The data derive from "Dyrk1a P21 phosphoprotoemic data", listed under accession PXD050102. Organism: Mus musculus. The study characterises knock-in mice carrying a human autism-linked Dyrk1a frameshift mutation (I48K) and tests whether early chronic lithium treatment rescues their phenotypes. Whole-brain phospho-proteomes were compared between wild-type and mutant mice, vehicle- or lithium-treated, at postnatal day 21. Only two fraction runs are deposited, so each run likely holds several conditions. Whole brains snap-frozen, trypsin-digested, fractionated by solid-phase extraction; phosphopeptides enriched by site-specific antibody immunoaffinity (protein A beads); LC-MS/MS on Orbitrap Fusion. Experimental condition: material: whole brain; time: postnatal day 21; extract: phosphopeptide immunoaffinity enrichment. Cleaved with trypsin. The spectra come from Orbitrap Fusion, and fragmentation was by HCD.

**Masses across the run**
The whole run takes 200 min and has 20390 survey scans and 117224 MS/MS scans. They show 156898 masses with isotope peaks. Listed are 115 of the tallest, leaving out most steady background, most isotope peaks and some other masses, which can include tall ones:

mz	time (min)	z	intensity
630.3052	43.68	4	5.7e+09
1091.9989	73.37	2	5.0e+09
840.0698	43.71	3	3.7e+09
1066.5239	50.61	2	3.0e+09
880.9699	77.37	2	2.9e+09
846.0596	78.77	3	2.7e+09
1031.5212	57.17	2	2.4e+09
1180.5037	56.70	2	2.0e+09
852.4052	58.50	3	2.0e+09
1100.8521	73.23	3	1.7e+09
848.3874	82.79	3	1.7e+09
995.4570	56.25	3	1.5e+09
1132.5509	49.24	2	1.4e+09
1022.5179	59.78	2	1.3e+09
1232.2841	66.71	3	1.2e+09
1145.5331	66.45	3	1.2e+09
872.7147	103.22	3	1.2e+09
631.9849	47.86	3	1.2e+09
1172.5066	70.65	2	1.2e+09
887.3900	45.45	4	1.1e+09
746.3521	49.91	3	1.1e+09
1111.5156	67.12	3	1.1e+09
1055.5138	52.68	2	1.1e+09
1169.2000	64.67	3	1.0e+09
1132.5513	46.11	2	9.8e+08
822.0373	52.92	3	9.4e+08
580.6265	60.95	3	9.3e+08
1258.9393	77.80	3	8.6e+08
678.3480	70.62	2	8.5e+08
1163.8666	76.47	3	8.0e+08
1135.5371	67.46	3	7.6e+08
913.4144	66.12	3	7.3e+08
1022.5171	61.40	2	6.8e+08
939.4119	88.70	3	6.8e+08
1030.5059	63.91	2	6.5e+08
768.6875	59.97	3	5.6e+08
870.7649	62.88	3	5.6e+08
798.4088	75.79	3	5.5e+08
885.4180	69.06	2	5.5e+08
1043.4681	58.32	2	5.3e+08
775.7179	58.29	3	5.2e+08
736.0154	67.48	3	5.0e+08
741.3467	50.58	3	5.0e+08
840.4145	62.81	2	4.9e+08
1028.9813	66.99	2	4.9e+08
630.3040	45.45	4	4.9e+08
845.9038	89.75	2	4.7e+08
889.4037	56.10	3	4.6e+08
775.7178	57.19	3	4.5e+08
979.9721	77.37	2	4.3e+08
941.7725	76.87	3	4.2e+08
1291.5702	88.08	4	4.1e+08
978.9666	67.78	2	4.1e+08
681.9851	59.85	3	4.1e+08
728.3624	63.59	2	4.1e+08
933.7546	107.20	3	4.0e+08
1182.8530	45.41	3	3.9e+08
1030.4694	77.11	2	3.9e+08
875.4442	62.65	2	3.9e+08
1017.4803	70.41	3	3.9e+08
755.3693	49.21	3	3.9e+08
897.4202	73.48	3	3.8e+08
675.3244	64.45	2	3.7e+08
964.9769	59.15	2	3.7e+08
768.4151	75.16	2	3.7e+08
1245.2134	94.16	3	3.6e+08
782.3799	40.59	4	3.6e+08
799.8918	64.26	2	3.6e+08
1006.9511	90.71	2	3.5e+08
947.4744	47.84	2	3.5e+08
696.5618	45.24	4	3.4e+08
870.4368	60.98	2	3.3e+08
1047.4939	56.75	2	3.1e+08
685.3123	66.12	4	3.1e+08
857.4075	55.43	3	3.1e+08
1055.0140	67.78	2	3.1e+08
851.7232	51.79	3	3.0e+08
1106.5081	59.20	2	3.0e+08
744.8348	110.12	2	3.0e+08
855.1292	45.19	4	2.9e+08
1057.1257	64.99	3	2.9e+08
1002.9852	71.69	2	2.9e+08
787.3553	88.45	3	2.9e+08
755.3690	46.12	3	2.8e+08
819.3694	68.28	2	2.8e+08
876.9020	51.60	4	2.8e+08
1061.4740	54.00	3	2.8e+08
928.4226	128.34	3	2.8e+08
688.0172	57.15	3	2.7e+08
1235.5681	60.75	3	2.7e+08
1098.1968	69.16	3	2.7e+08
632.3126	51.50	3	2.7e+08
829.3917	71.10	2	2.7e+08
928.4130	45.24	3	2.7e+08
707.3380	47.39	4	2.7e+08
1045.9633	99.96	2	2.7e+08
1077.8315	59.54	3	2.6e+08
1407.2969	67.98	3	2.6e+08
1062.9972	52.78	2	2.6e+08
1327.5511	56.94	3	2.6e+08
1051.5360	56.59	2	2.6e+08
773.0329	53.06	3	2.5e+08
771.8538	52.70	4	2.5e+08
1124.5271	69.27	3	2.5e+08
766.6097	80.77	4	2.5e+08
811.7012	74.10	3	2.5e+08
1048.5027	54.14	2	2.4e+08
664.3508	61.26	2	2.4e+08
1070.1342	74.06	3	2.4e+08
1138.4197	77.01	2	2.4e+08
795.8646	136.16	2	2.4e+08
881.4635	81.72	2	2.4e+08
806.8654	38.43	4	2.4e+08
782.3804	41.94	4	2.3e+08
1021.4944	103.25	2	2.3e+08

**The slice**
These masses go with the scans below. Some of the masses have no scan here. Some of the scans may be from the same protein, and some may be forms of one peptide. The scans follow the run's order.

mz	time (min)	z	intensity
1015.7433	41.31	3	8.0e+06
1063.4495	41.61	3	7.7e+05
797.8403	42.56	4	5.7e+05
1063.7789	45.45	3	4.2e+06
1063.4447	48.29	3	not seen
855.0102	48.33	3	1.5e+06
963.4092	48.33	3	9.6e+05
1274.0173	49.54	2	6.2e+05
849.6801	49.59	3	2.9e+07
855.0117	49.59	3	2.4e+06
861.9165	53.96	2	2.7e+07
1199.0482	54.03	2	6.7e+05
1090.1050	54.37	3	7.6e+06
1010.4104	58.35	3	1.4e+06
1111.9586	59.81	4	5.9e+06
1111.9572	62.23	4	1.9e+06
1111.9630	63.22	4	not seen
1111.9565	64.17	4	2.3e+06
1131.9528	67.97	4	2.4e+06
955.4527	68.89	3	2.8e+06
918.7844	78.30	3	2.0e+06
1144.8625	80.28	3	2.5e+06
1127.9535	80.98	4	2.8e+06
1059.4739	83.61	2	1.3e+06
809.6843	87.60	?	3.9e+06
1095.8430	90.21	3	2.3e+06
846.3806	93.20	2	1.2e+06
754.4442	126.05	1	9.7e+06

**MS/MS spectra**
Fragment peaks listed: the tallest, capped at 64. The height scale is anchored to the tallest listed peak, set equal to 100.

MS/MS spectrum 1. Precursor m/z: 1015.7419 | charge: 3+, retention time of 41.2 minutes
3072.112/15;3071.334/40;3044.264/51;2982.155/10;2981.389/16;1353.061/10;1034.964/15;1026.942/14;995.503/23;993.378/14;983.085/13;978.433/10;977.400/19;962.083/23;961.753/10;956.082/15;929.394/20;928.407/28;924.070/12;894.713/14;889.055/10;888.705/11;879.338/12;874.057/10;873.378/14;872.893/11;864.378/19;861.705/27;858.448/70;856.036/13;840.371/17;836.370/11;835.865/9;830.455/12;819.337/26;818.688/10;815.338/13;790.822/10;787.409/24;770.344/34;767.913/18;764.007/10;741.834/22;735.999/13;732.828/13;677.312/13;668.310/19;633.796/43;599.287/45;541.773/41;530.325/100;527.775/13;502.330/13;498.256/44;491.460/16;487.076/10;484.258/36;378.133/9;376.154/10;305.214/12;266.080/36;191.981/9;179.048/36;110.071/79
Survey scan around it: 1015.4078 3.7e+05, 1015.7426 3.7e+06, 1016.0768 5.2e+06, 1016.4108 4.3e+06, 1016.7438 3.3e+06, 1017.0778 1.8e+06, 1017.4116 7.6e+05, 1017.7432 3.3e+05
Peptide call: (tmtpro)-PQPC(cam)AHSDS(ph)SEGMGQVNHTM(ox)EVSC(cam) (90%) or (tmtpro)-PQPC(cam)AHSDSS(ph)EGMGQVNHTM(ox)EVSC(cam) (10%)
The doubt is over which residue is modified.
Peak labels (best match): immonium H = 110.071, y1 = 179.048, y2 = 266.080, tag ion = 305.214, int. M(ox)EV = 376.154, int. TM(ox)E = 378.133, b6^2 = 498.256, a2 = 502.330, b2 = 530.325, b7^2 = 541.773, b8^2 = 599.287, b9-98^2 = 633.796, b10-98^2 = 677.312, b11-98^2 = 741.834, b12-98^2 = 770.344, b4 = 787.409, b11^2 = 790.822, y7-64 = 815.338, b12^2 = 819.337, a5 = 830.455, b13-98^2 = 835.865, b13-98^2 iso1 = 836.370, b5 = 858.448, b14-98^2 = 864.378, y7 = 879.338, b15-98^2 = 928.407, b15^2 = 977.400, precursor-98^3 = 983.085, y8 = 993.378, b6 = 995.503, b17-98^2 = 1034.964

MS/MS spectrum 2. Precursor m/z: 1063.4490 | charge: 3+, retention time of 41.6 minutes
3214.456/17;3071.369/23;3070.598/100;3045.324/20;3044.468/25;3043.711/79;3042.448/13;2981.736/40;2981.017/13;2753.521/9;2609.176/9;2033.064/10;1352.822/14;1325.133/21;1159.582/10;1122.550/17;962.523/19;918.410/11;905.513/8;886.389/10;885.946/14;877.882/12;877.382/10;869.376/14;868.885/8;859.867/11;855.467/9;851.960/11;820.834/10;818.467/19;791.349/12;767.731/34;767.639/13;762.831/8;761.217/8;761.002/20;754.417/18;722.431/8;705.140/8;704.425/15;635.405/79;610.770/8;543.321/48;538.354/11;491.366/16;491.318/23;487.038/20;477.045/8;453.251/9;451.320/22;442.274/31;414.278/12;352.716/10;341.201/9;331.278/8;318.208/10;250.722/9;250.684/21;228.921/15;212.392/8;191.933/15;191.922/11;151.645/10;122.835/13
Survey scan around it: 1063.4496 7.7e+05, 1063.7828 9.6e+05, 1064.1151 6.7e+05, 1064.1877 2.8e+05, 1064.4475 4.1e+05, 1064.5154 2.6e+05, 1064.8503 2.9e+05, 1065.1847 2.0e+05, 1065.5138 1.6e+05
Peptide call: (tmtpro)-HTPNTS(ph)DNEGSDTEVC(cam)GSNS(ph)PSK(tmtpro) (45%) or (tmtpro)-HTPNTSDNEGS(ph)DTEVC(cam)GSNS(ph)PSK(tmtpro) (35%) or (tmtpro)-HTPNTSDNEGSDT(ph)EVC(cam)GSNS(ph)PSK(tmtpro) (10%)
The doubt is over which residue is modified.
Peak labels (best match): y3^2 = 318.208, y4-98^2 = 352.716, a1 = 414.278, b1 = 442.274, y1 = 451.320, y6-98^2 = 453.251, y2 = 538.354, b2 = 543.321, y8^2 = 610.770, y3 = 635.405, y4-98 = 704.425, b4 = 754.417, y5-98 = 818.467, b5 = 855.467, b14-98^2 = 886.389, y7-98 = 962.523, y8-98 = 1122.550

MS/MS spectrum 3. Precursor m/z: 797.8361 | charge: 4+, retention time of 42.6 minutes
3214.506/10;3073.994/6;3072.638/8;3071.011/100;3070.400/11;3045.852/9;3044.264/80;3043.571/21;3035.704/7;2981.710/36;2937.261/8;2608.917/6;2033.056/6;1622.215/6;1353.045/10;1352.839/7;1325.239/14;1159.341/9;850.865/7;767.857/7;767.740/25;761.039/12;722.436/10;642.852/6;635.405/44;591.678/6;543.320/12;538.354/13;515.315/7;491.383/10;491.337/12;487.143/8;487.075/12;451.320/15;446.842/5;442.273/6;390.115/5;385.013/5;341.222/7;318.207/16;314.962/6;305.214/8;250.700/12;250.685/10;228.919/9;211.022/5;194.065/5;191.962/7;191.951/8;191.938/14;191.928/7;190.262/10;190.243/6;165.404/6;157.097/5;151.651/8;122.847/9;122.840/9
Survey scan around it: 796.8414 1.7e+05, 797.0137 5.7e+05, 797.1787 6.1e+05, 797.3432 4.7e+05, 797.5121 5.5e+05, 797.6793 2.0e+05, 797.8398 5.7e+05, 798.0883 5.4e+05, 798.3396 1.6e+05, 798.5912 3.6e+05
Peptide call: (tmtpro)-HTPNTS(ph)DNEGS(ph)DTEVC(cam)GSNSPSK(tmtpro) (20%) or (tmtpro)-HTPNT(ph)S(ph)DNEGSDTEVC(cam)GSNSPSK(tmtpro) (10%) or (tmtpro)-HTPNTS(ph)DNEGSDT(ph)EVC(cam)GSNSPSK(tmtpro) (10%) or (tmtpro)-HTPNTS(ph)DNEGSDTEVC(cam)GS(ph)NSPSK(tmtpro) (10%)
The doubt is over which residue is modified.
Peak labels (best match): tag ion = 305.214, y3^2 = 318.207, b1 = 442.273, y1 = 451.320, y2 = 538.354, b2 = 543.320, y3 = 635.405, y4 = 722.436

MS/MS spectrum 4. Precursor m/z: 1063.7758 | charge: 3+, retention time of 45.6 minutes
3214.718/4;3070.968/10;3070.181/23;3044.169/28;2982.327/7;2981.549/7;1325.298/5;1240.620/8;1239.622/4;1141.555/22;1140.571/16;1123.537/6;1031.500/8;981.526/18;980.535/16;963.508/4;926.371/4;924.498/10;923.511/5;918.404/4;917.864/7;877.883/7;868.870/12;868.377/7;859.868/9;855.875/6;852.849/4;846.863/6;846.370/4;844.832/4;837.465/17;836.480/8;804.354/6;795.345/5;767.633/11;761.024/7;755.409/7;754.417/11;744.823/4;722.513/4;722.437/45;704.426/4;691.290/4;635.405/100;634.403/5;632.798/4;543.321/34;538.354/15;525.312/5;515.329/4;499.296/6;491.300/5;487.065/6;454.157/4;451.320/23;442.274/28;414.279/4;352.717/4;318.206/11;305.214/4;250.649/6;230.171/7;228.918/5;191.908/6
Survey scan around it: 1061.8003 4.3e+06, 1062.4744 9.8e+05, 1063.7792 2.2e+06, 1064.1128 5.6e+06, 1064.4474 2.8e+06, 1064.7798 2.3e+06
Peptide call: (tmtpro)-HTPNTS(ph)DNEGS(ph)DTEVC(cam)GSNSPSK(tmtpro) with an M+1 precursor (20%) or (tmtpro)-HTPNTS(ph)DNEGS(ph)DTEVC(cam)GSN(deam)SPSK(tmtpro) (20%) or (tmtpro)-HTPNT(ph)SDNEGS(ph)DTEVC(cam)GSNSPSK(tmtpro) with an M+1 precursor (15%) or (tmtpro)-HTPNTS(ph)DNEGSDT(ph)EVC(cam)GSNSPSK(tmtpro) with an M+1 precursor (10%)
Peak labels (best match): tag ion = 305.214, y3^2 = 318.206, y4-18^2 = 352.717, a1 = 414.279, b1 = 442.274, y1 = 451.320, a2 = 515.329, b2-18 = 525.312, y2 = 538.354, b2 = 543.321, y3 = 635.405, y4-18 = 704.426, y4 = 722.437, b4 = 754.417, y5 = 836.480, y6 = 923.511, b14-98^2 = 926.371, y7-17 = 963.508, y7 = 980.535, y8-17 = 1123.537, y8 = 1140.571, y9 = 1239.622, y9 iso1 = 1240.620

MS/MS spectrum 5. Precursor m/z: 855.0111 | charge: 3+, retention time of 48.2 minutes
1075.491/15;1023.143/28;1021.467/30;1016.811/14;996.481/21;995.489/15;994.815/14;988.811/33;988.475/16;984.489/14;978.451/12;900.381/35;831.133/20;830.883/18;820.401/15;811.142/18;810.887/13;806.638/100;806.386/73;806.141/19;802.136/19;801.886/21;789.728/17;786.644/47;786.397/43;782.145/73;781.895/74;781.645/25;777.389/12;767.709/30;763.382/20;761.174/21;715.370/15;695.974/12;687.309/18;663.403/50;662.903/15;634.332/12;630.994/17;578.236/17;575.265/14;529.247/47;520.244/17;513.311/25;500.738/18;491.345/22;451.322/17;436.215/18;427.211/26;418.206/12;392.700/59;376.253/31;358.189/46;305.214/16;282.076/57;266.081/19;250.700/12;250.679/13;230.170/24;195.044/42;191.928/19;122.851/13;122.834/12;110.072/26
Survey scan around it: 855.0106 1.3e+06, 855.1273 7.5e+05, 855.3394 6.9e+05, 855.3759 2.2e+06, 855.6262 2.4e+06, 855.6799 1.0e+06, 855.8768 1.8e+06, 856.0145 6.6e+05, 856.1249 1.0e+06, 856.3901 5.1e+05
Compared with scan 1, this peptide measures about 482.19 Da lighter. The peaks in common include that scan's y2. Shifted by that mass, divided by the ion's charge: that scan's b5 to 376.253 (b1 here), b6 to 513.311 (b2 here), b8^2 to 358.189 (b4^2 here), b12^2 to 578.236 (b8^2 here).
Peptide call: (tmtpro)-AHSDS(ph)SEGMGQVNHTM(ox)EVSC(cam) (70%) or (tmtpro)-AHSDS(ph)SEGM(ox)GQVNHTMEVSC(cam) (15%) or (tmtpro)-AHSDSS(ph)EGMGQVNHTM(ox)EVSC(cam) (5%)
The doubt is over which residue is modified.
Peak labels (best match): immonium H = 110.072, y2 = 266.081, tag ion = 305.214, b4^2 = 358.189, b1 = 376.253, b5-98^2 = 392.700, b6-98^2 = 436.215, b7-98^2 = 500.738, b2 = 513.311, b8-98^2 = 529.247, b8^2 = 578.236, b11-98^2 = 687.309, b4 = 715.370

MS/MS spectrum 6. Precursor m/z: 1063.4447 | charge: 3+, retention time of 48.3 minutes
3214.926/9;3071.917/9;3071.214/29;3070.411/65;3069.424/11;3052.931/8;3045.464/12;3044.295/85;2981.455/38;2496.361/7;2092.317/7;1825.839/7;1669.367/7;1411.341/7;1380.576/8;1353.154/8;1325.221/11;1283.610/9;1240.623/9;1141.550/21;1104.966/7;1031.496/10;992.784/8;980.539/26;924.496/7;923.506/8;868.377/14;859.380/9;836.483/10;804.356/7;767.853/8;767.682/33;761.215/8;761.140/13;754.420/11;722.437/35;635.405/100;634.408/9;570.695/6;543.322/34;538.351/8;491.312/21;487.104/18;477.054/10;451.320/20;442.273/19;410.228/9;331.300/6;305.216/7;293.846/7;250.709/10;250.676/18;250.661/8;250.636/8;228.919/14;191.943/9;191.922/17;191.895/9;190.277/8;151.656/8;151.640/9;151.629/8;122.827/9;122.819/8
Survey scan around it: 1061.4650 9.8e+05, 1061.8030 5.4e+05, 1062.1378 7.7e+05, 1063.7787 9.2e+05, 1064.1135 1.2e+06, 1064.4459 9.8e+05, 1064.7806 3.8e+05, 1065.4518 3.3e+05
Peptide call: (tmtpro)-HTPNTS(ph)DNEGS(ph)DTEVC(cam)GSNSPSK(tmtpro) (55%) or (tmtpro)-HTPNTS(ph)DNEGSDT(ph)EVC(cam)GSNSPSK(tmtpro) (20%) or (tmtpro)-HTPNT(ph)SDNEGS(ph)DTEVC(cam)GSNSPSK(tmtpro) (15%) or (tmtpro)-HTPNT(ph)SDNEGSDT(ph)EVC(cam)GSNSPSK(tmtpro) (5%)
The doubt is over which residue is modified.
Peak labels (best match): tag ion = 305.216, y5-17^2 = 410.228, b1 = 442.273, y1 = 451.320, y2 = 538.351, b2 = 543.322, y3 = 635.405, y4 = 722.437, b4 = 754.420, y5 = 836.483, y6 = 923.506, y7 = 980.539, b9 = 1380.576

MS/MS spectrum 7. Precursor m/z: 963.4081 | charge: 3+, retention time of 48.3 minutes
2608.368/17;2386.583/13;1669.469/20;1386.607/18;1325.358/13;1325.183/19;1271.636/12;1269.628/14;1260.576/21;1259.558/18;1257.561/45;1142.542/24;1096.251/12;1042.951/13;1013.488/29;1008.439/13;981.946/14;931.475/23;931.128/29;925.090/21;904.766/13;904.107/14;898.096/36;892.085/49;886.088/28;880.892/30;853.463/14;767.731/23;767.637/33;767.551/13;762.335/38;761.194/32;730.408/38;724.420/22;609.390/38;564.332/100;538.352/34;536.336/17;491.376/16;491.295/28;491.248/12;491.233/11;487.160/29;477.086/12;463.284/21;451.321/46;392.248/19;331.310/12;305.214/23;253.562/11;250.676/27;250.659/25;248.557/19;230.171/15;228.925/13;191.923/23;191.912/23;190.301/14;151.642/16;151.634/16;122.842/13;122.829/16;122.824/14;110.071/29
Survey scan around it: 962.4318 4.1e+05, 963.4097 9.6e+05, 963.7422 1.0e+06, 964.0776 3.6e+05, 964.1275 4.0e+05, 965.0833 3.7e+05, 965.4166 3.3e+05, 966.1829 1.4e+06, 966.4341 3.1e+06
Peptide call: (tmtpro)-SATPS(ph)PS(ph)SSVHEDEC(cam)EDASK(tmtpro) (35%) or (tmtpro)-SATPS(ph)PSS(ph)SVHEDEC(cam)EDASK(tmtpro) (35%) or (tmtpro)-SATPS(ph)PSSS(ph)VHEDEC(cam)EDASK(tmtpro) (25%)
The doubt is over which residue is modified.
Peak labels (best match): immonium H = 110.071, tag ion = 305.214, b1 = 392.248, y1 = 451.321, b2 = 463.284, a3 = 536.336, y2 = 538.352, b3 = 564.332, y3 = 609.390, y4 = 724.420, b5-98 = 730.408, y10^2 = 762.335, y5 = 853.463, y15-98^2 = 981.946, y6 = 1013.488, y7 = 1142.542, y8 = 1257.561, y9 = 1386.607

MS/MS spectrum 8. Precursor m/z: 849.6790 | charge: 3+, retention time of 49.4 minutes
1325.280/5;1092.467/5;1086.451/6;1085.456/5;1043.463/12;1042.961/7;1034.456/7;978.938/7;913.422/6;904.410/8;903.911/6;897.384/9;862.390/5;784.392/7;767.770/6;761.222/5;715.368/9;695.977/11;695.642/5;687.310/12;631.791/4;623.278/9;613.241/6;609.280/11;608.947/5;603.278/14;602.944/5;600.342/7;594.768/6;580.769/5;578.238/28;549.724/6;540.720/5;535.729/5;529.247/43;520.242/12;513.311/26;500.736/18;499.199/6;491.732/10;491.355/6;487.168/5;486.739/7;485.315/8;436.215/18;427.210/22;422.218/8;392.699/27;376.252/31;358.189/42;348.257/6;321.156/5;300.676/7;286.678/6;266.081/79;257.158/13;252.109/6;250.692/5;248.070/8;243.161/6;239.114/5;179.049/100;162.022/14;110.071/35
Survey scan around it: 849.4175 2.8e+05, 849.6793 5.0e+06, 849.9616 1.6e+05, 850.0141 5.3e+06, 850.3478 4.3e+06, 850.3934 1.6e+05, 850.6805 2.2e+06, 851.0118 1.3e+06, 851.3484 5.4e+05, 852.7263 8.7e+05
Peptide call: (tmtpro)-AHSDS(ph)SEGMGQVNHTMEVSC(cam) (95%)
Peak labels: immonium H = 110.071, y1 = 179.049, int. HT = 239.114, y2-18 = 248.070, int. NH = 252.109, b2^2 = 257.158, y2 = 266.081, b3^2 = 300.676, a1 = 348.257, b4^2 = 358.189, b1 = 376.252, b5-98^2 = 392.699, b6-98^2 = 436.215, a2 = 485.315, int. HTME = 499.199, b7-98^2 = 500.736, b2 = 513.311, b8-98^2 = 529.247, b7-18^2 = 540.720, b7^2 = 549.724, b8^2 = 578.238, b9-98^2 = 594.768, b3 = 600.342, b10-98^2 = 623.278, b11-98^2 = 687.310, b4 = 715.368, b5-98 = 784.392, b14-98^2 = 862.390, b17-98^2 = 1042.961, b17-98^2 iso1 = 1043.463

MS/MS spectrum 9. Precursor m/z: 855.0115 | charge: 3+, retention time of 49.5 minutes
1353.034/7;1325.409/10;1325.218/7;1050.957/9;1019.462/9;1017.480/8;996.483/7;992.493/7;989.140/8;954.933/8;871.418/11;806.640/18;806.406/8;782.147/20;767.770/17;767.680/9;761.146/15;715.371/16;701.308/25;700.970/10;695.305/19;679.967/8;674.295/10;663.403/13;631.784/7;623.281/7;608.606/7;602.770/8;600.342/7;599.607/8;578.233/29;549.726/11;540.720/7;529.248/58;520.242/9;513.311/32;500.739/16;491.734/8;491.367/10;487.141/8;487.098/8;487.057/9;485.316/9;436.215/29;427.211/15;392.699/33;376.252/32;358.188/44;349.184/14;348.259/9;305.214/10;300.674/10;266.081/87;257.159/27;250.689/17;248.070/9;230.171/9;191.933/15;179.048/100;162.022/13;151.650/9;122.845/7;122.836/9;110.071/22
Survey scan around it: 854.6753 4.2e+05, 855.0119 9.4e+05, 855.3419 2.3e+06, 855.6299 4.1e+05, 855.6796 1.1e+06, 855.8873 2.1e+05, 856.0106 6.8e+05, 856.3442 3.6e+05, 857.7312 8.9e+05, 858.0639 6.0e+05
Relative to scan 8, the neutral mass is about 16.00 Da heavier. Recurring here: that scan's b3, b3^2, b4, b4^2, b7^2, b8^2, y1 and y2.
Peptide call: (tmtpro)-AHSDS(ph)SEGM(ox)GQVNHTMEVSC(cam) (75%) or (tmtpro)-AHSDS(ph)SEGMGQVNHTM(ox)EVSC(cam) (15%) or (tmtpro)-AHSDSS(ph)EGM(ox)GQVNHTMEVSC(cam) (5%)
The doubt is over which residue is modified.
Peak labels (best match): immonium H = 110.071, y1 = 179.048, y2-18 = 248.070, b2^2 = 257.159, y2 = 266.081, b3^2 = 300.674, tag ion = 305.214, a1 = 348.259, b4-18^2 = 349.184, b4^2 = 358.188, b1 = 376.252, b5-98^2 = 392.699, b6-98^2 = 436.215, a2 = 485.316, b7-98^2 = 500.739, b2 = 513.311, b8-98^2 = 529.248, b7-18^2 = 540.720, b7^2 = 549.726, b8^2 = 578.233, b3 = 600.342, b9-98^2 = 602.770, b11-98^2 = 695.305, b4 = 715.371, b6-98 = 871.418, b17-98^2 = 1050.957

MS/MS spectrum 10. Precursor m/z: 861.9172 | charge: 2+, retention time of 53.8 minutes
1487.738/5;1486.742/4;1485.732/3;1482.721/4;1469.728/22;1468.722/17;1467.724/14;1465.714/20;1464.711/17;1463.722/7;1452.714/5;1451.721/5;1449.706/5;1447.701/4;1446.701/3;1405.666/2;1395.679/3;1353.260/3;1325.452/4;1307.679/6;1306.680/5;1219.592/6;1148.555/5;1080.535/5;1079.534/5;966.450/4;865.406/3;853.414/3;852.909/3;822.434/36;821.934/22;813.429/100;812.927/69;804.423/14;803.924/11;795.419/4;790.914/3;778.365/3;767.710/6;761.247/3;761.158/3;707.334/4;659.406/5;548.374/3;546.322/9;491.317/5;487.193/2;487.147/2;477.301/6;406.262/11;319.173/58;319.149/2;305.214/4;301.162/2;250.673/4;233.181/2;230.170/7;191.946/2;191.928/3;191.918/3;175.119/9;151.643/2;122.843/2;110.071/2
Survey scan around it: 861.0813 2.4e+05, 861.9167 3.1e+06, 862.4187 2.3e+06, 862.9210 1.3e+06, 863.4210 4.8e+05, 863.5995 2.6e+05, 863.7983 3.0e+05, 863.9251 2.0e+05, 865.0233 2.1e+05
Peptide call: (tmtpro)-TAS(ph)LTSASSVDGSR (99%)
Peak labels: y1 = 175.119, y3-18 = 301.162, tag ion = 305.214, y3 = 319.173, b1 = 406.262, b2 = 477.301, b3-98 = 546.322, b4-98 = 659.406, y7 = 707.334, y8 = 778.365, precursor-98^2 = 812.927, precursor-98^2 iso1 = 813.429, precursor-18^2 = 852.909, precursor-18^2 iso1 = 853.414, y9 = 865.406, y10 = 966.450, y11 = 1079.534, y11 iso1 = 1080.535, y12-98 = 1148.555, y13-98 = 1219.592, b11-98 = 1306.680, b11-98 iso1 = 1307.679

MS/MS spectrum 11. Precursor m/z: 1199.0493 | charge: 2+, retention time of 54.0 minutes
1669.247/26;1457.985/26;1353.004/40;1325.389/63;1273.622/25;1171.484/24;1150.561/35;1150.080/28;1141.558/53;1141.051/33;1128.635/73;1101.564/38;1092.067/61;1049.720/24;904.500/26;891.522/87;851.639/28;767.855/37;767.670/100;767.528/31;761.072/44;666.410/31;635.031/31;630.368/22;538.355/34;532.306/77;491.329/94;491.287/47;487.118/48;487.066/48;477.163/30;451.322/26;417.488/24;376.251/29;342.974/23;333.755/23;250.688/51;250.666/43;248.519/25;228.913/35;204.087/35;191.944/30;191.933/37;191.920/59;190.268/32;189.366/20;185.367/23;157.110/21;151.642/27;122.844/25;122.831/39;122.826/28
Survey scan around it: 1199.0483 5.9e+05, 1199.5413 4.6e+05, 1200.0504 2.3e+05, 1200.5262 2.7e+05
Peptide call: (tmtpro)-ASS(ph)PEGEEPAS(ph)PQQSK(tmtpro) (80%) or (tmtpro)-AS(ph)SPEGEEPAS(ph)PQQSK(tmtpro) (10%)
The doubt is over which residue is modified.
Peak labels (best match): b1 = 376.251, y1 = 451.322, b3-98 = 532.306, y2 = 538.355, y3 = 666.410, y5 = 891.522, y8-98 = 1128.635, b8 = 1171.484

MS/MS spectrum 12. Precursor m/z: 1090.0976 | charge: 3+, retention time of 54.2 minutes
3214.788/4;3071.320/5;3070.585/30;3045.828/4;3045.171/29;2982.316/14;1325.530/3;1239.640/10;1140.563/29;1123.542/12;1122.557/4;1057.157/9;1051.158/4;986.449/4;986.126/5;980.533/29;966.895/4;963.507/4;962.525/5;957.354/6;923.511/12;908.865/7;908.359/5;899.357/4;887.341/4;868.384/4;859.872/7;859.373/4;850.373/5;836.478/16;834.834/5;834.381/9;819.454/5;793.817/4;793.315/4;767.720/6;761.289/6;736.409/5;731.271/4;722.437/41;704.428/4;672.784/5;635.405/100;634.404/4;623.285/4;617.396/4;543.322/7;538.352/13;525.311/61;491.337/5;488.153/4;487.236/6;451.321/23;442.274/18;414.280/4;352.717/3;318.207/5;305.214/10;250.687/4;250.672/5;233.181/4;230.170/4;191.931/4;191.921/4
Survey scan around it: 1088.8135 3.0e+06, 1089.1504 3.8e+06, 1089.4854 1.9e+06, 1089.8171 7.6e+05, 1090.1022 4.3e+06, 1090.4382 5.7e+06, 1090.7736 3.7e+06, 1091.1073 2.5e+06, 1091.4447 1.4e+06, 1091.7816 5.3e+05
Peptide call: (tmtpro)-HT(ph)PNTS(ph)DNEGS(ph)DTEVC(cam)GSNSPSK(tmtpro) (30%) or (tmtpro)-HT(ph)PNT(ph)S(ph)DNEGSDTEVC(cam)GSNSPSK(tmtpro) (20%) or (tmtpro)-HT(ph)PNTS(ph)DNEGSDT(ph)EVC(cam)GSNSPSK(tmtpro) (15%) or (tmtpro)-HT(ph)PNT(ph)SDNEGS(ph)DTEVC(cam)GSNSPSK(tmtpro) (10%)
The doubt is over which residue is modified.
Peak labels (best match): tag ion = 305.214, y3^2 = 318.207, y4-18^2 = 352.717, a1 = 414.280, b1 = 442.274, y1 = 451.321, b2-98 = 525.311, y2 = 538.352, y3-18 = 617.396, b2 = 623.285, y3 = 635.405, y4-18 = 704.428, y4 = 722.437, b4-98 = 736.409, y5-17 = 819.454, b4 = 834.381, y5 = 836.478, y6 = 923.511, y7-18 = 962.525, y7-17 = 963.507, y7 = 980.533, y8-18 = 1122.557, y8-17 = 1123.542, y8 = 1140.563, y9 = 1239.640

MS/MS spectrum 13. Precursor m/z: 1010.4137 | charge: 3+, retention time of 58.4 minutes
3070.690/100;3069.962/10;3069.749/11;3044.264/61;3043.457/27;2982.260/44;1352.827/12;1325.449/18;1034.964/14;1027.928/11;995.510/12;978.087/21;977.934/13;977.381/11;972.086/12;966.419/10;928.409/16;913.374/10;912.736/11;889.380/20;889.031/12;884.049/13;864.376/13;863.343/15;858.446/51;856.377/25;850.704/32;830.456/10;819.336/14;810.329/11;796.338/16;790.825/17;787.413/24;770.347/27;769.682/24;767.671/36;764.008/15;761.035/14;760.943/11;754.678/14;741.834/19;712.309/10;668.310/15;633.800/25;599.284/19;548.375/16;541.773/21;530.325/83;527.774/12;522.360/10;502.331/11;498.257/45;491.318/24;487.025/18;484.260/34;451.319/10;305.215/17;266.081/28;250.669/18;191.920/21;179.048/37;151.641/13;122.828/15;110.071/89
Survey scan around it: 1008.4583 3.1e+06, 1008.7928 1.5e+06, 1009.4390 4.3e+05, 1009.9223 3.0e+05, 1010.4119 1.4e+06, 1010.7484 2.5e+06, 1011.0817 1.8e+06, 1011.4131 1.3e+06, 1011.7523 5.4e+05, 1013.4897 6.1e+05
Compared with scan 1, the neutral mass is about 15.98 Da lighter. The peaks in common include scan 1's b6, b6^2, b7^2, b8^2, b11^2, b12^2, y1 and y2. Moved by the same mass: scan 1's y7 to 863.343, y8 to 977.381.
Peptide call: (tmtpro)-PQPC(cam)AHSDS(ph)SEGMGQVNHTMEVSC(cam) (90%) or (tmtpro)-PQPC(cam)AHSDSS(ph)EGMGQVNHTMEVSC(cam) (5%)
The doubt is over which residue is modified.
Peak labels (best match): immonium H = 110.071, y1 = 179.048, y2 = 266.081, tag ion = 305.215, b6^2 = 498.257, a2 = 502.331, b2 = 530.325, b7^2 = 541.773, b8^2 = 599.284, b9-98^2 = 633.800, b11-98^2 = 741.834, b12-98^2 = 770.347, b4 = 787.413, b11^2 = 790.825, b12-18^2 = 810.329, b12^2 = 819.336, a5 = 830.456, b5 = 858.446, y7 = 863.343, b14-98^2 = 864.376, b14^2 = 913.374, b15-98^2 = 928.409, y8 = 977.381, b16-98^2 = 977.934, b6 = 995.510, b17-98^2 = 1034.964

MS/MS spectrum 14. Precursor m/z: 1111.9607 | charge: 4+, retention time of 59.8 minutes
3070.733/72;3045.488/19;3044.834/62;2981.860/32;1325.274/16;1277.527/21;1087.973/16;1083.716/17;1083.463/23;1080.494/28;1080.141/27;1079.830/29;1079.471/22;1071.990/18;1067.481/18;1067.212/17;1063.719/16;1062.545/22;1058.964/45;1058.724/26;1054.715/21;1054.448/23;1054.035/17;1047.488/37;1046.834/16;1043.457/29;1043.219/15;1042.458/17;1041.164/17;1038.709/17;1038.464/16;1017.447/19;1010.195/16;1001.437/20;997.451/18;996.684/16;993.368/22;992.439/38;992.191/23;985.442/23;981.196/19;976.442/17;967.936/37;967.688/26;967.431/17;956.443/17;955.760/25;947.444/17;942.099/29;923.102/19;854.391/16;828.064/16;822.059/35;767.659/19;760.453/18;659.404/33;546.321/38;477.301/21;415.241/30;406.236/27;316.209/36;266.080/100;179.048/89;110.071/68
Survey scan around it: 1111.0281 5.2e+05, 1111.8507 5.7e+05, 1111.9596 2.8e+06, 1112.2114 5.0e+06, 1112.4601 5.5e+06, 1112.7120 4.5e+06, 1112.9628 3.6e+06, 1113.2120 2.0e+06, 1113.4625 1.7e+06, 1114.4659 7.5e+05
Peptide call: (tmtpro)-TAS(ph)LTS(ph)ASSVDGSRPQPC(cam)AHSDSSEGMGQVNHTM(ox)EVSC(cam) (20%) or (tmtpro)-TAS(ph)LTSAS(ph)SVDGSRPQPC(cam)AHSDSSEGMGQVNHTM(ox)EVSC(cam) (10%) or (tmtpro)-TAS(ph)LTSASS(ph)VDGSRPQPC(cam)AHSDSSEGMGQVNHTM(ox)EVSC(cam) (5%) or (tmtpro)-TAS(ph)LTSASSVDGSRPQPC(cam)AHS(ph)DSSEGMGQVNHTM(ox)EVSC(cam) (5%)
The doubt is over which residue is modified.
Peak labels (best match): immonium H = 110.071, y1 = 179.048, y2 = 266.080, b2 = 477.301, b3-98 = 546.321, b4-98 = 659.404, b5-98 = 760.453, y8 = 993.368, y11 = 1277.527

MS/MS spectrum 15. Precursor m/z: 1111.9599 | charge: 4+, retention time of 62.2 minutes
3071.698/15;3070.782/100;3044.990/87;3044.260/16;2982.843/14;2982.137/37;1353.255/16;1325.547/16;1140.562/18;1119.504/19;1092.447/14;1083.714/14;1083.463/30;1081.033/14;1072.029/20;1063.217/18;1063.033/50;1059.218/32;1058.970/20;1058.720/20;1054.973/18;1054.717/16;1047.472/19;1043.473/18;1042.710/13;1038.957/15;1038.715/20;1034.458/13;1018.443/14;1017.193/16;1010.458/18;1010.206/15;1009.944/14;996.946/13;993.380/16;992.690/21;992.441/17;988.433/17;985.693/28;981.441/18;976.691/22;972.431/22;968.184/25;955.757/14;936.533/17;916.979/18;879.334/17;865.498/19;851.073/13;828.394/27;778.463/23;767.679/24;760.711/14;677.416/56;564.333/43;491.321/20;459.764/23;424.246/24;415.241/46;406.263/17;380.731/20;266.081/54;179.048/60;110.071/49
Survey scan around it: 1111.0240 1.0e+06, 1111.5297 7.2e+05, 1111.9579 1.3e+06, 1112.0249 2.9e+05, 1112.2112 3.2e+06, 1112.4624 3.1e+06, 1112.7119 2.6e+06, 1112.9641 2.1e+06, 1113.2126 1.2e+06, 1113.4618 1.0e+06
Peptide call: (tmtpro)-TASLTSAS(ph)S(ph)VDGSRPQPC(cam)AHSDSSEGMGQVNHTM(ox)EVSC(cam) (10%) or (tmtpro)-TASLTSAS(ph)SVDGSRPQPC(cam)AHS(ph)DSSEGMGQVNHTM(ox)EVSC(cam) (10%) or (tmtpro)-TASLTSAS(ph)SVDGSRPQPC(cam)AHSDSS(ph)EGMGQVNHTM(ox)EVSC(cam) (10%) or (tmtpro)-TASLTSAS(ph)SVDGSRPQPC(cam)AHSDS(ph)SEGMGQVNHTM(ox)EVSC(cam) (10%)
The doubt is over which residue is modified.
Peak labels (best match): immonium H = 110.071, y1 = 179.048, y2 = 266.081, b1 = 406.263, b3 = 564.333, b4 = 677.416, b5 = 778.463, b6 = 865.498, y7 = 879.334, b7 = 936.533, y8 = 993.380, y9 = 1092.447

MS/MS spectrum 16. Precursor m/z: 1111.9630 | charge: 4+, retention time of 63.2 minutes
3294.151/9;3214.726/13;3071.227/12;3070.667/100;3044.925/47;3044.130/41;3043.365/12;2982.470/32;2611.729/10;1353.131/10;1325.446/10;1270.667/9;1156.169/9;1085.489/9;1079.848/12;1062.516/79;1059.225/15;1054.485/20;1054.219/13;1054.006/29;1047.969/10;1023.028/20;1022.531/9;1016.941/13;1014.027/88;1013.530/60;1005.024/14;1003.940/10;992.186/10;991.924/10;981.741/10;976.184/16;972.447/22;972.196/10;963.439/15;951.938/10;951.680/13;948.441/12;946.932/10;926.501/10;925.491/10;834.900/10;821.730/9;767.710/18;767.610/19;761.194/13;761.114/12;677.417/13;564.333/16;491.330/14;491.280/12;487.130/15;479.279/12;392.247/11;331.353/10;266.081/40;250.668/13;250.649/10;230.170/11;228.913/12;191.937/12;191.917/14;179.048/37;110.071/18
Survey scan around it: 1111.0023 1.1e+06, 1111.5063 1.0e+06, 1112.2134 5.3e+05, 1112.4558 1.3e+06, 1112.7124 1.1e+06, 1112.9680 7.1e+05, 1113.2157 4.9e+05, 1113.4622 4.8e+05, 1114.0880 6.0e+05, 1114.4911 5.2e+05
Peptide call: unknown

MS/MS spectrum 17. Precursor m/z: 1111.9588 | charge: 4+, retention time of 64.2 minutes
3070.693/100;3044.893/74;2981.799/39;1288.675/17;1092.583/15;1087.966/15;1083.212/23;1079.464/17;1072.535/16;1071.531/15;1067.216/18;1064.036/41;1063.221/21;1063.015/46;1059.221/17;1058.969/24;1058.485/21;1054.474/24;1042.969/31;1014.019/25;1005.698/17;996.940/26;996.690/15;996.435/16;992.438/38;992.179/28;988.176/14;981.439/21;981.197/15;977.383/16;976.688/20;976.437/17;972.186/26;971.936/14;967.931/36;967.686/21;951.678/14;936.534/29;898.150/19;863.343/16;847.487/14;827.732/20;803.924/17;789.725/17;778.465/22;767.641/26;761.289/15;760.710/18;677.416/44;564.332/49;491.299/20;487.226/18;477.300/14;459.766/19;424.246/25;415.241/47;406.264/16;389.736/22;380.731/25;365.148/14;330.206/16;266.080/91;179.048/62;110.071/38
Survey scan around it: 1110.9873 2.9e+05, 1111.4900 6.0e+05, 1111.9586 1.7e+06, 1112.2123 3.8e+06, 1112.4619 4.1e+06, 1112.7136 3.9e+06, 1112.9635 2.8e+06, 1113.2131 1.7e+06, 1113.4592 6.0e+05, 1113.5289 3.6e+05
Peptide call: (tmtpro)-TASLTS(ph)ASSVDGSRPQPC(cam)AHS(ph)DSSEGM(ox)GQVNHTMEVSC(cam) (25%) or (tmtpro)-TASLTS(ph)ASSVDGSRPQPC(cam)AHSDSS(ph)EGM(ox)GQVNHTMEVSC(cam) (20%) or (tmtpro)-TASLTS(ph)ASSVDGSRPQPC(cam)AHSDS(ph)SEGM(ox)GQVNHTMEVSC(cam) (20%)
The doubt is over which residue is modified.
Peak labels (best match): immonium H = 110.071, y1 = 179.048, y2 = 266.080, y3 = 365.148, b1 = 406.264, b2 = 477.300, b3 = 564.332, b4 = 677.416, b5 = 778.465, b14-98^2 = 803.924, b6-98 = 847.487, y7 = 863.343, y8 = 977.383, b9-98 = 1092.583

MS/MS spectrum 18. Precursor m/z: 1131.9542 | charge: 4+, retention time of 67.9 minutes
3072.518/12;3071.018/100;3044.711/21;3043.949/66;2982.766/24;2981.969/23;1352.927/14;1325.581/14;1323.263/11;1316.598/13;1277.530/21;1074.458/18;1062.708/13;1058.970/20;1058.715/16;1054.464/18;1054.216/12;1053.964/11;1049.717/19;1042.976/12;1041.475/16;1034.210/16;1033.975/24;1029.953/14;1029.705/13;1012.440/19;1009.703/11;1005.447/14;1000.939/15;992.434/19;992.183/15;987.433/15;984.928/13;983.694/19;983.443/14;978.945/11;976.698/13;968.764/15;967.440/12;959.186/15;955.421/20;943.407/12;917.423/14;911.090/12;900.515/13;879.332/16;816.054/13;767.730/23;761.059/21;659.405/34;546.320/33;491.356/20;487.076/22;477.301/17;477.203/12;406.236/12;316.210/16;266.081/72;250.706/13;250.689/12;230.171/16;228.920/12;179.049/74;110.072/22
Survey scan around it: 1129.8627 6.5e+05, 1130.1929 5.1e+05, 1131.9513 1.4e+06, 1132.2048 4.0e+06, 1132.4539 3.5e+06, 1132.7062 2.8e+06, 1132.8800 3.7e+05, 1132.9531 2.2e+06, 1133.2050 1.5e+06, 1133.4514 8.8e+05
Peptide call: (tmtpro)-TAS(ph)LTS(ph)ASSVDGSRPQPC(cam)AHS(ph)DSSEGMGQVNHTM(ox)EVSC(cam) (15%) or (tmtpro)-TAS(ph)LTSAS(ph)SVDGSRPQPC(cam)AHS(ph)DSSEGMGQVNHTM(ox)EVSC(cam) (10%) or (tmtpro)-TAS(ph)LT(ph)SASSVDGSRPQPC(cam)AHS(ph)DSSEGMGQVNHTM(ox)EVSC(cam) (5%) or (tmtpro)-TAS(ph)LTSASS(ph)VDGSRPQPC(cam)AHS(ph)DSSEGMGQVNHTM(ox)EVSC(cam) (5%)
The doubt is over which residue is modified.
Peak labels (best match): immonium H = 110.072, y1 = 179.049, y2 = 266.081, int. TM(ox)EV = 477.203, b2 = 477.301, b3-98 = 546.320, b4-98 = 659.405, y7 = 879.332, b16^2 = 1005.447, b17^2 = 1053.964, b17^2 iso1 = 1054.464, y11 = 1277.530

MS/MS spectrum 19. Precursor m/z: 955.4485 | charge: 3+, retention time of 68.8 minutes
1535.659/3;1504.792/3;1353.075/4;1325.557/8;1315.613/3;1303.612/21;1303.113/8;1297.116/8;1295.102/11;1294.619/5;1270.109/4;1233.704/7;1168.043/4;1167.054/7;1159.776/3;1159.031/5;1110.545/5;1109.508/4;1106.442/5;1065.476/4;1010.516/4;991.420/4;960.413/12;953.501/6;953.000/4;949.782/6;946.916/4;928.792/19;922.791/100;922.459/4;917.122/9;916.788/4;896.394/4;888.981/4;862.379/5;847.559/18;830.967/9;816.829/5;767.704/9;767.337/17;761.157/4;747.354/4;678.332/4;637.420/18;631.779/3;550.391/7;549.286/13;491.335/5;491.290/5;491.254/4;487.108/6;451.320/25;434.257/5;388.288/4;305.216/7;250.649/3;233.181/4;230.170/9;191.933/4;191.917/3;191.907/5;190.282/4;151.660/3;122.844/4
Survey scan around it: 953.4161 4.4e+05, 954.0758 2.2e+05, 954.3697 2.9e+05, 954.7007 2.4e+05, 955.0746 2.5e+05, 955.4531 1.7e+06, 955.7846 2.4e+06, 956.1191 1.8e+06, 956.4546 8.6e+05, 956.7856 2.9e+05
Peptide call: (tmtpro)-EDES(ph)DEDRVGDEQEPISVK(tmtpro) (99%)
Peak labels: tag ion = 305.216, b1 = 434.257, y1 = 451.320, b2 = 549.286, y2 = 550.391, b8-98^2 = 631.779, y3 = 637.420, b3 = 678.332, b4-98 = 747.354, b11-98^2 = 767.337, y12^2 = 830.967, y5 = 847.559, b5-98 = 862.379, precursor-98^3 = 922.791, precursor-17^3 = 949.782, y14^2 = 953.000, y14^2 iso1 = 953.501, b14-98^2 = 960.413, b6-98 = 991.420, y15^2 = 1010.516, b16-98^2 = 1065.476, b7-98 = 1106.442, y18-98^2 = 1167.054, y8 = 1233.704

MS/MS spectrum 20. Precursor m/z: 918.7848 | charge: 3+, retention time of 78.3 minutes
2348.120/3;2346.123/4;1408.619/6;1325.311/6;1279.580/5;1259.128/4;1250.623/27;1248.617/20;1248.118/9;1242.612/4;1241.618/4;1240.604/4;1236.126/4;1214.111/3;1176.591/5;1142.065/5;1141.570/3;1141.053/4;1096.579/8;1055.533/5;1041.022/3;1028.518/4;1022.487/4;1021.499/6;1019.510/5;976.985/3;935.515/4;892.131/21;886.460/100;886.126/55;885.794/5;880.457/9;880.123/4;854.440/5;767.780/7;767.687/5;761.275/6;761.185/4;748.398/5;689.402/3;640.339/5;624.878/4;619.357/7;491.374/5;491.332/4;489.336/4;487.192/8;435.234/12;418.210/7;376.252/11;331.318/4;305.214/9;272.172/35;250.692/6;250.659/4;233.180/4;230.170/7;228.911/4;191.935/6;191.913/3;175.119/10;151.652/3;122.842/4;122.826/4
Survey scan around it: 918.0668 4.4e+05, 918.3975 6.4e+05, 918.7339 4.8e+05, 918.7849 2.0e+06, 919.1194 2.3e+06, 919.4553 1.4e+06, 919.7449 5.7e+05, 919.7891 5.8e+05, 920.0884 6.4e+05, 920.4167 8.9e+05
Peptide call: (tmtpro)-ALS(ph)EEK(tmtpro)EEESGEEALPYR (98%)
Peak labels: y1 = 175.119, tag ion = 305.214, b1 = 376.252, y3-17 = 418.210, y3 = 435.234, b2 = 489.336, y5 = 619.357, b6-98^2 = 624.878, b7-98^2 = 689.402, y6 = 748.398, precursor-98^3 = 886.126, precursor-98^3 iso1 = 886.460, b13-98^2 = 1019.510, y9 = 1021.499, y17-98^2 = 1141.053, b17-98^2 = 1241.618, y11 = 1279.580, y12 = 1408.619

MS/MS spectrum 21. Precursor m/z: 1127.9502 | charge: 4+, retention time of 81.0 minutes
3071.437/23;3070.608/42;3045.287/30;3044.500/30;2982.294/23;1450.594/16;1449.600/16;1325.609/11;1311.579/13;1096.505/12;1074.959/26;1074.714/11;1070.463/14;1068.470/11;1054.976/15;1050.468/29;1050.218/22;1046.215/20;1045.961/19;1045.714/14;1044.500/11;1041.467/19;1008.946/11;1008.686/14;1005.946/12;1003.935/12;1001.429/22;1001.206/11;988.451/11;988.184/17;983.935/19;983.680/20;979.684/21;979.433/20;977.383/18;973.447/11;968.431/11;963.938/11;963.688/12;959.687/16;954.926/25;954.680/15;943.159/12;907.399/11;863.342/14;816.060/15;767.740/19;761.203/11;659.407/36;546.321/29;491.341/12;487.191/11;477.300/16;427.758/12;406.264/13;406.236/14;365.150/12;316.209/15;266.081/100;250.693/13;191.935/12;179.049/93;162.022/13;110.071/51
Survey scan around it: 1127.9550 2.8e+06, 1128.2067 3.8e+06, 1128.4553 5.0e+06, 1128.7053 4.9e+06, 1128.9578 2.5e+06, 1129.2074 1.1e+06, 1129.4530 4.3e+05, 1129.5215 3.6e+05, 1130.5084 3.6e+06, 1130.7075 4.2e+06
Peptide call: (tmtpro)-TAS(ph)LTSASSVDGSRPQPC(cam)AHS(ph)DS(ph)SEGMGQVNHTMEVSC(cam) (30%) or (tmtpro)-TAS(ph)LTSASSVDGSRPQPC(cam)AHS(ph)DSS(ph)EGMGQVNHTMEVSC(cam) (25%) or (tmtpro)-TAS(ph)LTSASSVDGSRPQPC(cam)AHSDS(ph)S(ph)EGMGQVNHTMEVSC(cam) (25%)
The doubt is over which residue is modified.
Peak labels (best match): immonium H = 110.071, y1 = 179.049, y2 = 266.081, y3 = 365.150, b1 = 406.264, b2 = 477.300, b3-98 = 546.321, b4-98 = 659.407, y7 = 863.342, y8 = 977.383, y13 = 1449.600, y13 iso1 = 1450.594

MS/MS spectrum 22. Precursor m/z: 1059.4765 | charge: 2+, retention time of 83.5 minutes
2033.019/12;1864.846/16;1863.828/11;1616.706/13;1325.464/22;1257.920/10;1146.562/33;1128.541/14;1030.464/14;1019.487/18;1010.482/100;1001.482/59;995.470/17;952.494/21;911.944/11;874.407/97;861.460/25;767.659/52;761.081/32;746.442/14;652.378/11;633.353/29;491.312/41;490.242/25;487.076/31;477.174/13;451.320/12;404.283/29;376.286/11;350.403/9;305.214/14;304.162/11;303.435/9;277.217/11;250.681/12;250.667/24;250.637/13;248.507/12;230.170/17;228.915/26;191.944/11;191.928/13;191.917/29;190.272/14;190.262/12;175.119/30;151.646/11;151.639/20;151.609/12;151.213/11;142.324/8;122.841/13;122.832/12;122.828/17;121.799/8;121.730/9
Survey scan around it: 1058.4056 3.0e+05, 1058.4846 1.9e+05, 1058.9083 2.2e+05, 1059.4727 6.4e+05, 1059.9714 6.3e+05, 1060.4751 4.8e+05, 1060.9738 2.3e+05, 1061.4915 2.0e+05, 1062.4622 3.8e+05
Peptide call: (tmtpro)-VNDIDESS(ph)PGTEWER (75%) or (tmtpro)-VNDIDES(ph)SPGTEWER (25%)
The doubt is over which residue is modified.
Peak labels (best match): y1 = 175.119, y2 = 304.162, tag ion = 305.214, a1 = 376.286, b1 = 404.283, y3 = 490.242, b3 = 633.353, b4 = 746.442, b5 = 861.460, y7 = 874.407, precursor-98^2 = 1010.482, y9-98 = 1030.464, b8-98 = 1146.562

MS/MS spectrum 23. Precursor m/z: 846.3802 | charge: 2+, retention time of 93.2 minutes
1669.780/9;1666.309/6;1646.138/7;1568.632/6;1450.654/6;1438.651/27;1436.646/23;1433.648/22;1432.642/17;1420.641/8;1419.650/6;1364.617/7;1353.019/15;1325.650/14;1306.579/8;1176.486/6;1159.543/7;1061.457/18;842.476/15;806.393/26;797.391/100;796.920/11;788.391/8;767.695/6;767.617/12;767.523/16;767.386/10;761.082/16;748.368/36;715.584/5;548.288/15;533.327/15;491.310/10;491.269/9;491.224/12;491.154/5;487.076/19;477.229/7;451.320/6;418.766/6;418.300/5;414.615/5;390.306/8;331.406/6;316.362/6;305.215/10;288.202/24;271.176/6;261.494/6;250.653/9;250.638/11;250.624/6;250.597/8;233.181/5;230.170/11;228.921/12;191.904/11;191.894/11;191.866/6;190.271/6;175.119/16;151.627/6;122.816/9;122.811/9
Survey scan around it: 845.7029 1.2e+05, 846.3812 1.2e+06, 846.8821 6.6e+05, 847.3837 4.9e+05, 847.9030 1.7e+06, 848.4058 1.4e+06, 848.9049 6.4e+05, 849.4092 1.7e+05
Peptide call: (tmtpro)-LDES(ph)DAEMELR (99%)
Peak labels: y1 = 175.119, y2-17 = 271.176, y2 = 288.202, tag ion = 305.215, a1 = 390.306, b1 = 418.300, b2 = 533.327, y4 = 548.288, y6 = 748.368, precursor-98^2 = 797.391, y9-98 = 1061.457, y10-98 = 1176.486, b9-98 = 1306.579

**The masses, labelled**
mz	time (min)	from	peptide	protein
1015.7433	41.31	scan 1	(tmtpro)-PQPC(cam)AHSDS(ph)SEGMGQVNHTM(ox)EVSC(cam) (site uncertain)	Ndrg4
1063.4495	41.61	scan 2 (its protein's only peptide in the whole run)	(tmtpro)-HTPNTS(ph)DNEGSDTEVC(cam)GSNS(ph)PSK(tmtpro) (site uncertain)	Pdzd8 (rests on one peptide)
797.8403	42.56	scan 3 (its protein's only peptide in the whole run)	(tmtpro)-HTPNTS(ph)DNEGS(ph)DTEVC(cam)GSNSPSK(tmtpro) (only a guess)	Pdzd8, if the peptide is right (rests on one peptide)
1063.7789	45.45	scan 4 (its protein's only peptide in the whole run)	(tmtpro)-HTPNTS(ph)DNEGS(ph)DTEVC(cam)GSNSPSK(tmtpro) with an M+1 precursor (only a guess)	Pdzd8, if the peptide is right (rests on one peptide)
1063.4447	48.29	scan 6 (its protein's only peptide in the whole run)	(tmtpro)-HTPNTS(ph)DNEGS(ph)DTEVC(cam)GSNSPSK(tmtpro) (site uncertain)	Pdzd8 (rests on one peptide)
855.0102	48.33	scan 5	(tmtpro)-AHSDS(ph)SEGMGQVNHTM(ox)EVSC(cam) (site uncertain)	Ndrg4
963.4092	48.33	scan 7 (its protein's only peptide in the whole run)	(tmtpro)-SATPS(ph)PS(ph)SSVHEDEC(cam)EDASK(tmtpro) (site uncertain)	Tox (rests on one peptide)
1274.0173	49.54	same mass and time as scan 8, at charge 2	(tmtpro)-AHSDS(ph)SEGMGQVNHTMEVSC(cam)	Ndrg4
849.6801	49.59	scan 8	(tmtpro)-AHSDS(ph)SEGMGQVNHTMEVSC(cam)	Ndrg4
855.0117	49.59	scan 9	(tmtpro)-AHSDS(ph)SEGM(ox)GQVNHTMEVSC(cam) (site uncertain)	Ndrg4
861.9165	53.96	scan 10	(tmtpro)-TAS(ph)LTSASSVDGSR	Ndrg4
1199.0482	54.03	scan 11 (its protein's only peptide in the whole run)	(tmtpro)-ASS(ph)PEGEEPAS(ph)PQQSK(tmtpro) (site uncertain)	Pard3b (rests on one peptide)
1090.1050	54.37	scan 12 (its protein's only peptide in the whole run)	(tmtpro)-HT(ph)PNTS(ph)DNEGS(ph)DTEVC(cam)GSNSPSK(tmtpro) (only a guess)	Pdzd8, if the peptide is right (rests on one peptide)
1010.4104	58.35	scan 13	(tmtpro)-PQPC(cam)AHSDS(ph)SEGMGQVNHTMEVSC(cam) (site uncertain)	Ndrg4
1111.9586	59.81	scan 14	(tmtpro)-TAS(ph)LTS(ph)ASSVDGSRPQPC(cam)AHSDSSEGMGQVNHTM(ox)EVSC(cam) (only a guess)	Ndrg4, if the peptide is right
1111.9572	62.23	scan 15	(tmtpro)-TASLTSAS(ph)S(ph)VDGSRPQPC(cam)AHSDSSEGMGQVNHTM(ox)EVSC(cam) (only a guess)	Ndrg4, if the peptide is right
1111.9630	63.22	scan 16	unknown	-
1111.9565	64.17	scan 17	(tmtpro)-TASLTS(ph)ASSVDGSRPQPC(cam)AHS(ph)DSSEGM(ox)GQVNHTMEVSC(cam) (only a guess)	Ndrg4, if the peptide is right
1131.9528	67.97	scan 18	(tmtpro)-TAS(ph)LTS(ph)ASSVDGSRPQPC(cam)AHS(ph)DSSEGMGQVNHTM(ox)EVSC(cam) (only a guess)	Ndrg4, if the peptide is right
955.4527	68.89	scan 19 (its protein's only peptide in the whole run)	(tmtpro)-EDES(ph)DEDRVGDEQEPISVK(tmtpro)	Asxl2 (rests on one peptide)
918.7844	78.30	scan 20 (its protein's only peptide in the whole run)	(tmtpro)-ALS(ph)EEK(tmtpro)EEESGEEALPYR	Samsn1 (rests on one peptide)
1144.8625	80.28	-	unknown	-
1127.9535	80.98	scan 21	(tmtpro)-TAS(ph)LTSASSVDGSRPQPC(cam)AHS(ph)DS(ph)SEGMGQVNHTMEVSC(cam) (site uncertain)	Ndrg4
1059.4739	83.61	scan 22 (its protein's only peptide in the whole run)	(tmtpro)-VNDIDESS(ph)PGTEWER (site uncertain)	Clta (rests on one peptide)
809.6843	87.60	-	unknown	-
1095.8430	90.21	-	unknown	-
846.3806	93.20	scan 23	(tmtpro)-LDES(ph)DAEMELR	Hacd3
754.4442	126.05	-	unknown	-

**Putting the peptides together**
- Scans 1, 5, 8, 9, 10, 13 and 21: 4 peptides of Protein NDRG4 (Ndrg4, Q8BTG7). These scans cover residues 315-352 of its 352 residues. Scans 14, 15, 17 and 18 may belong here too.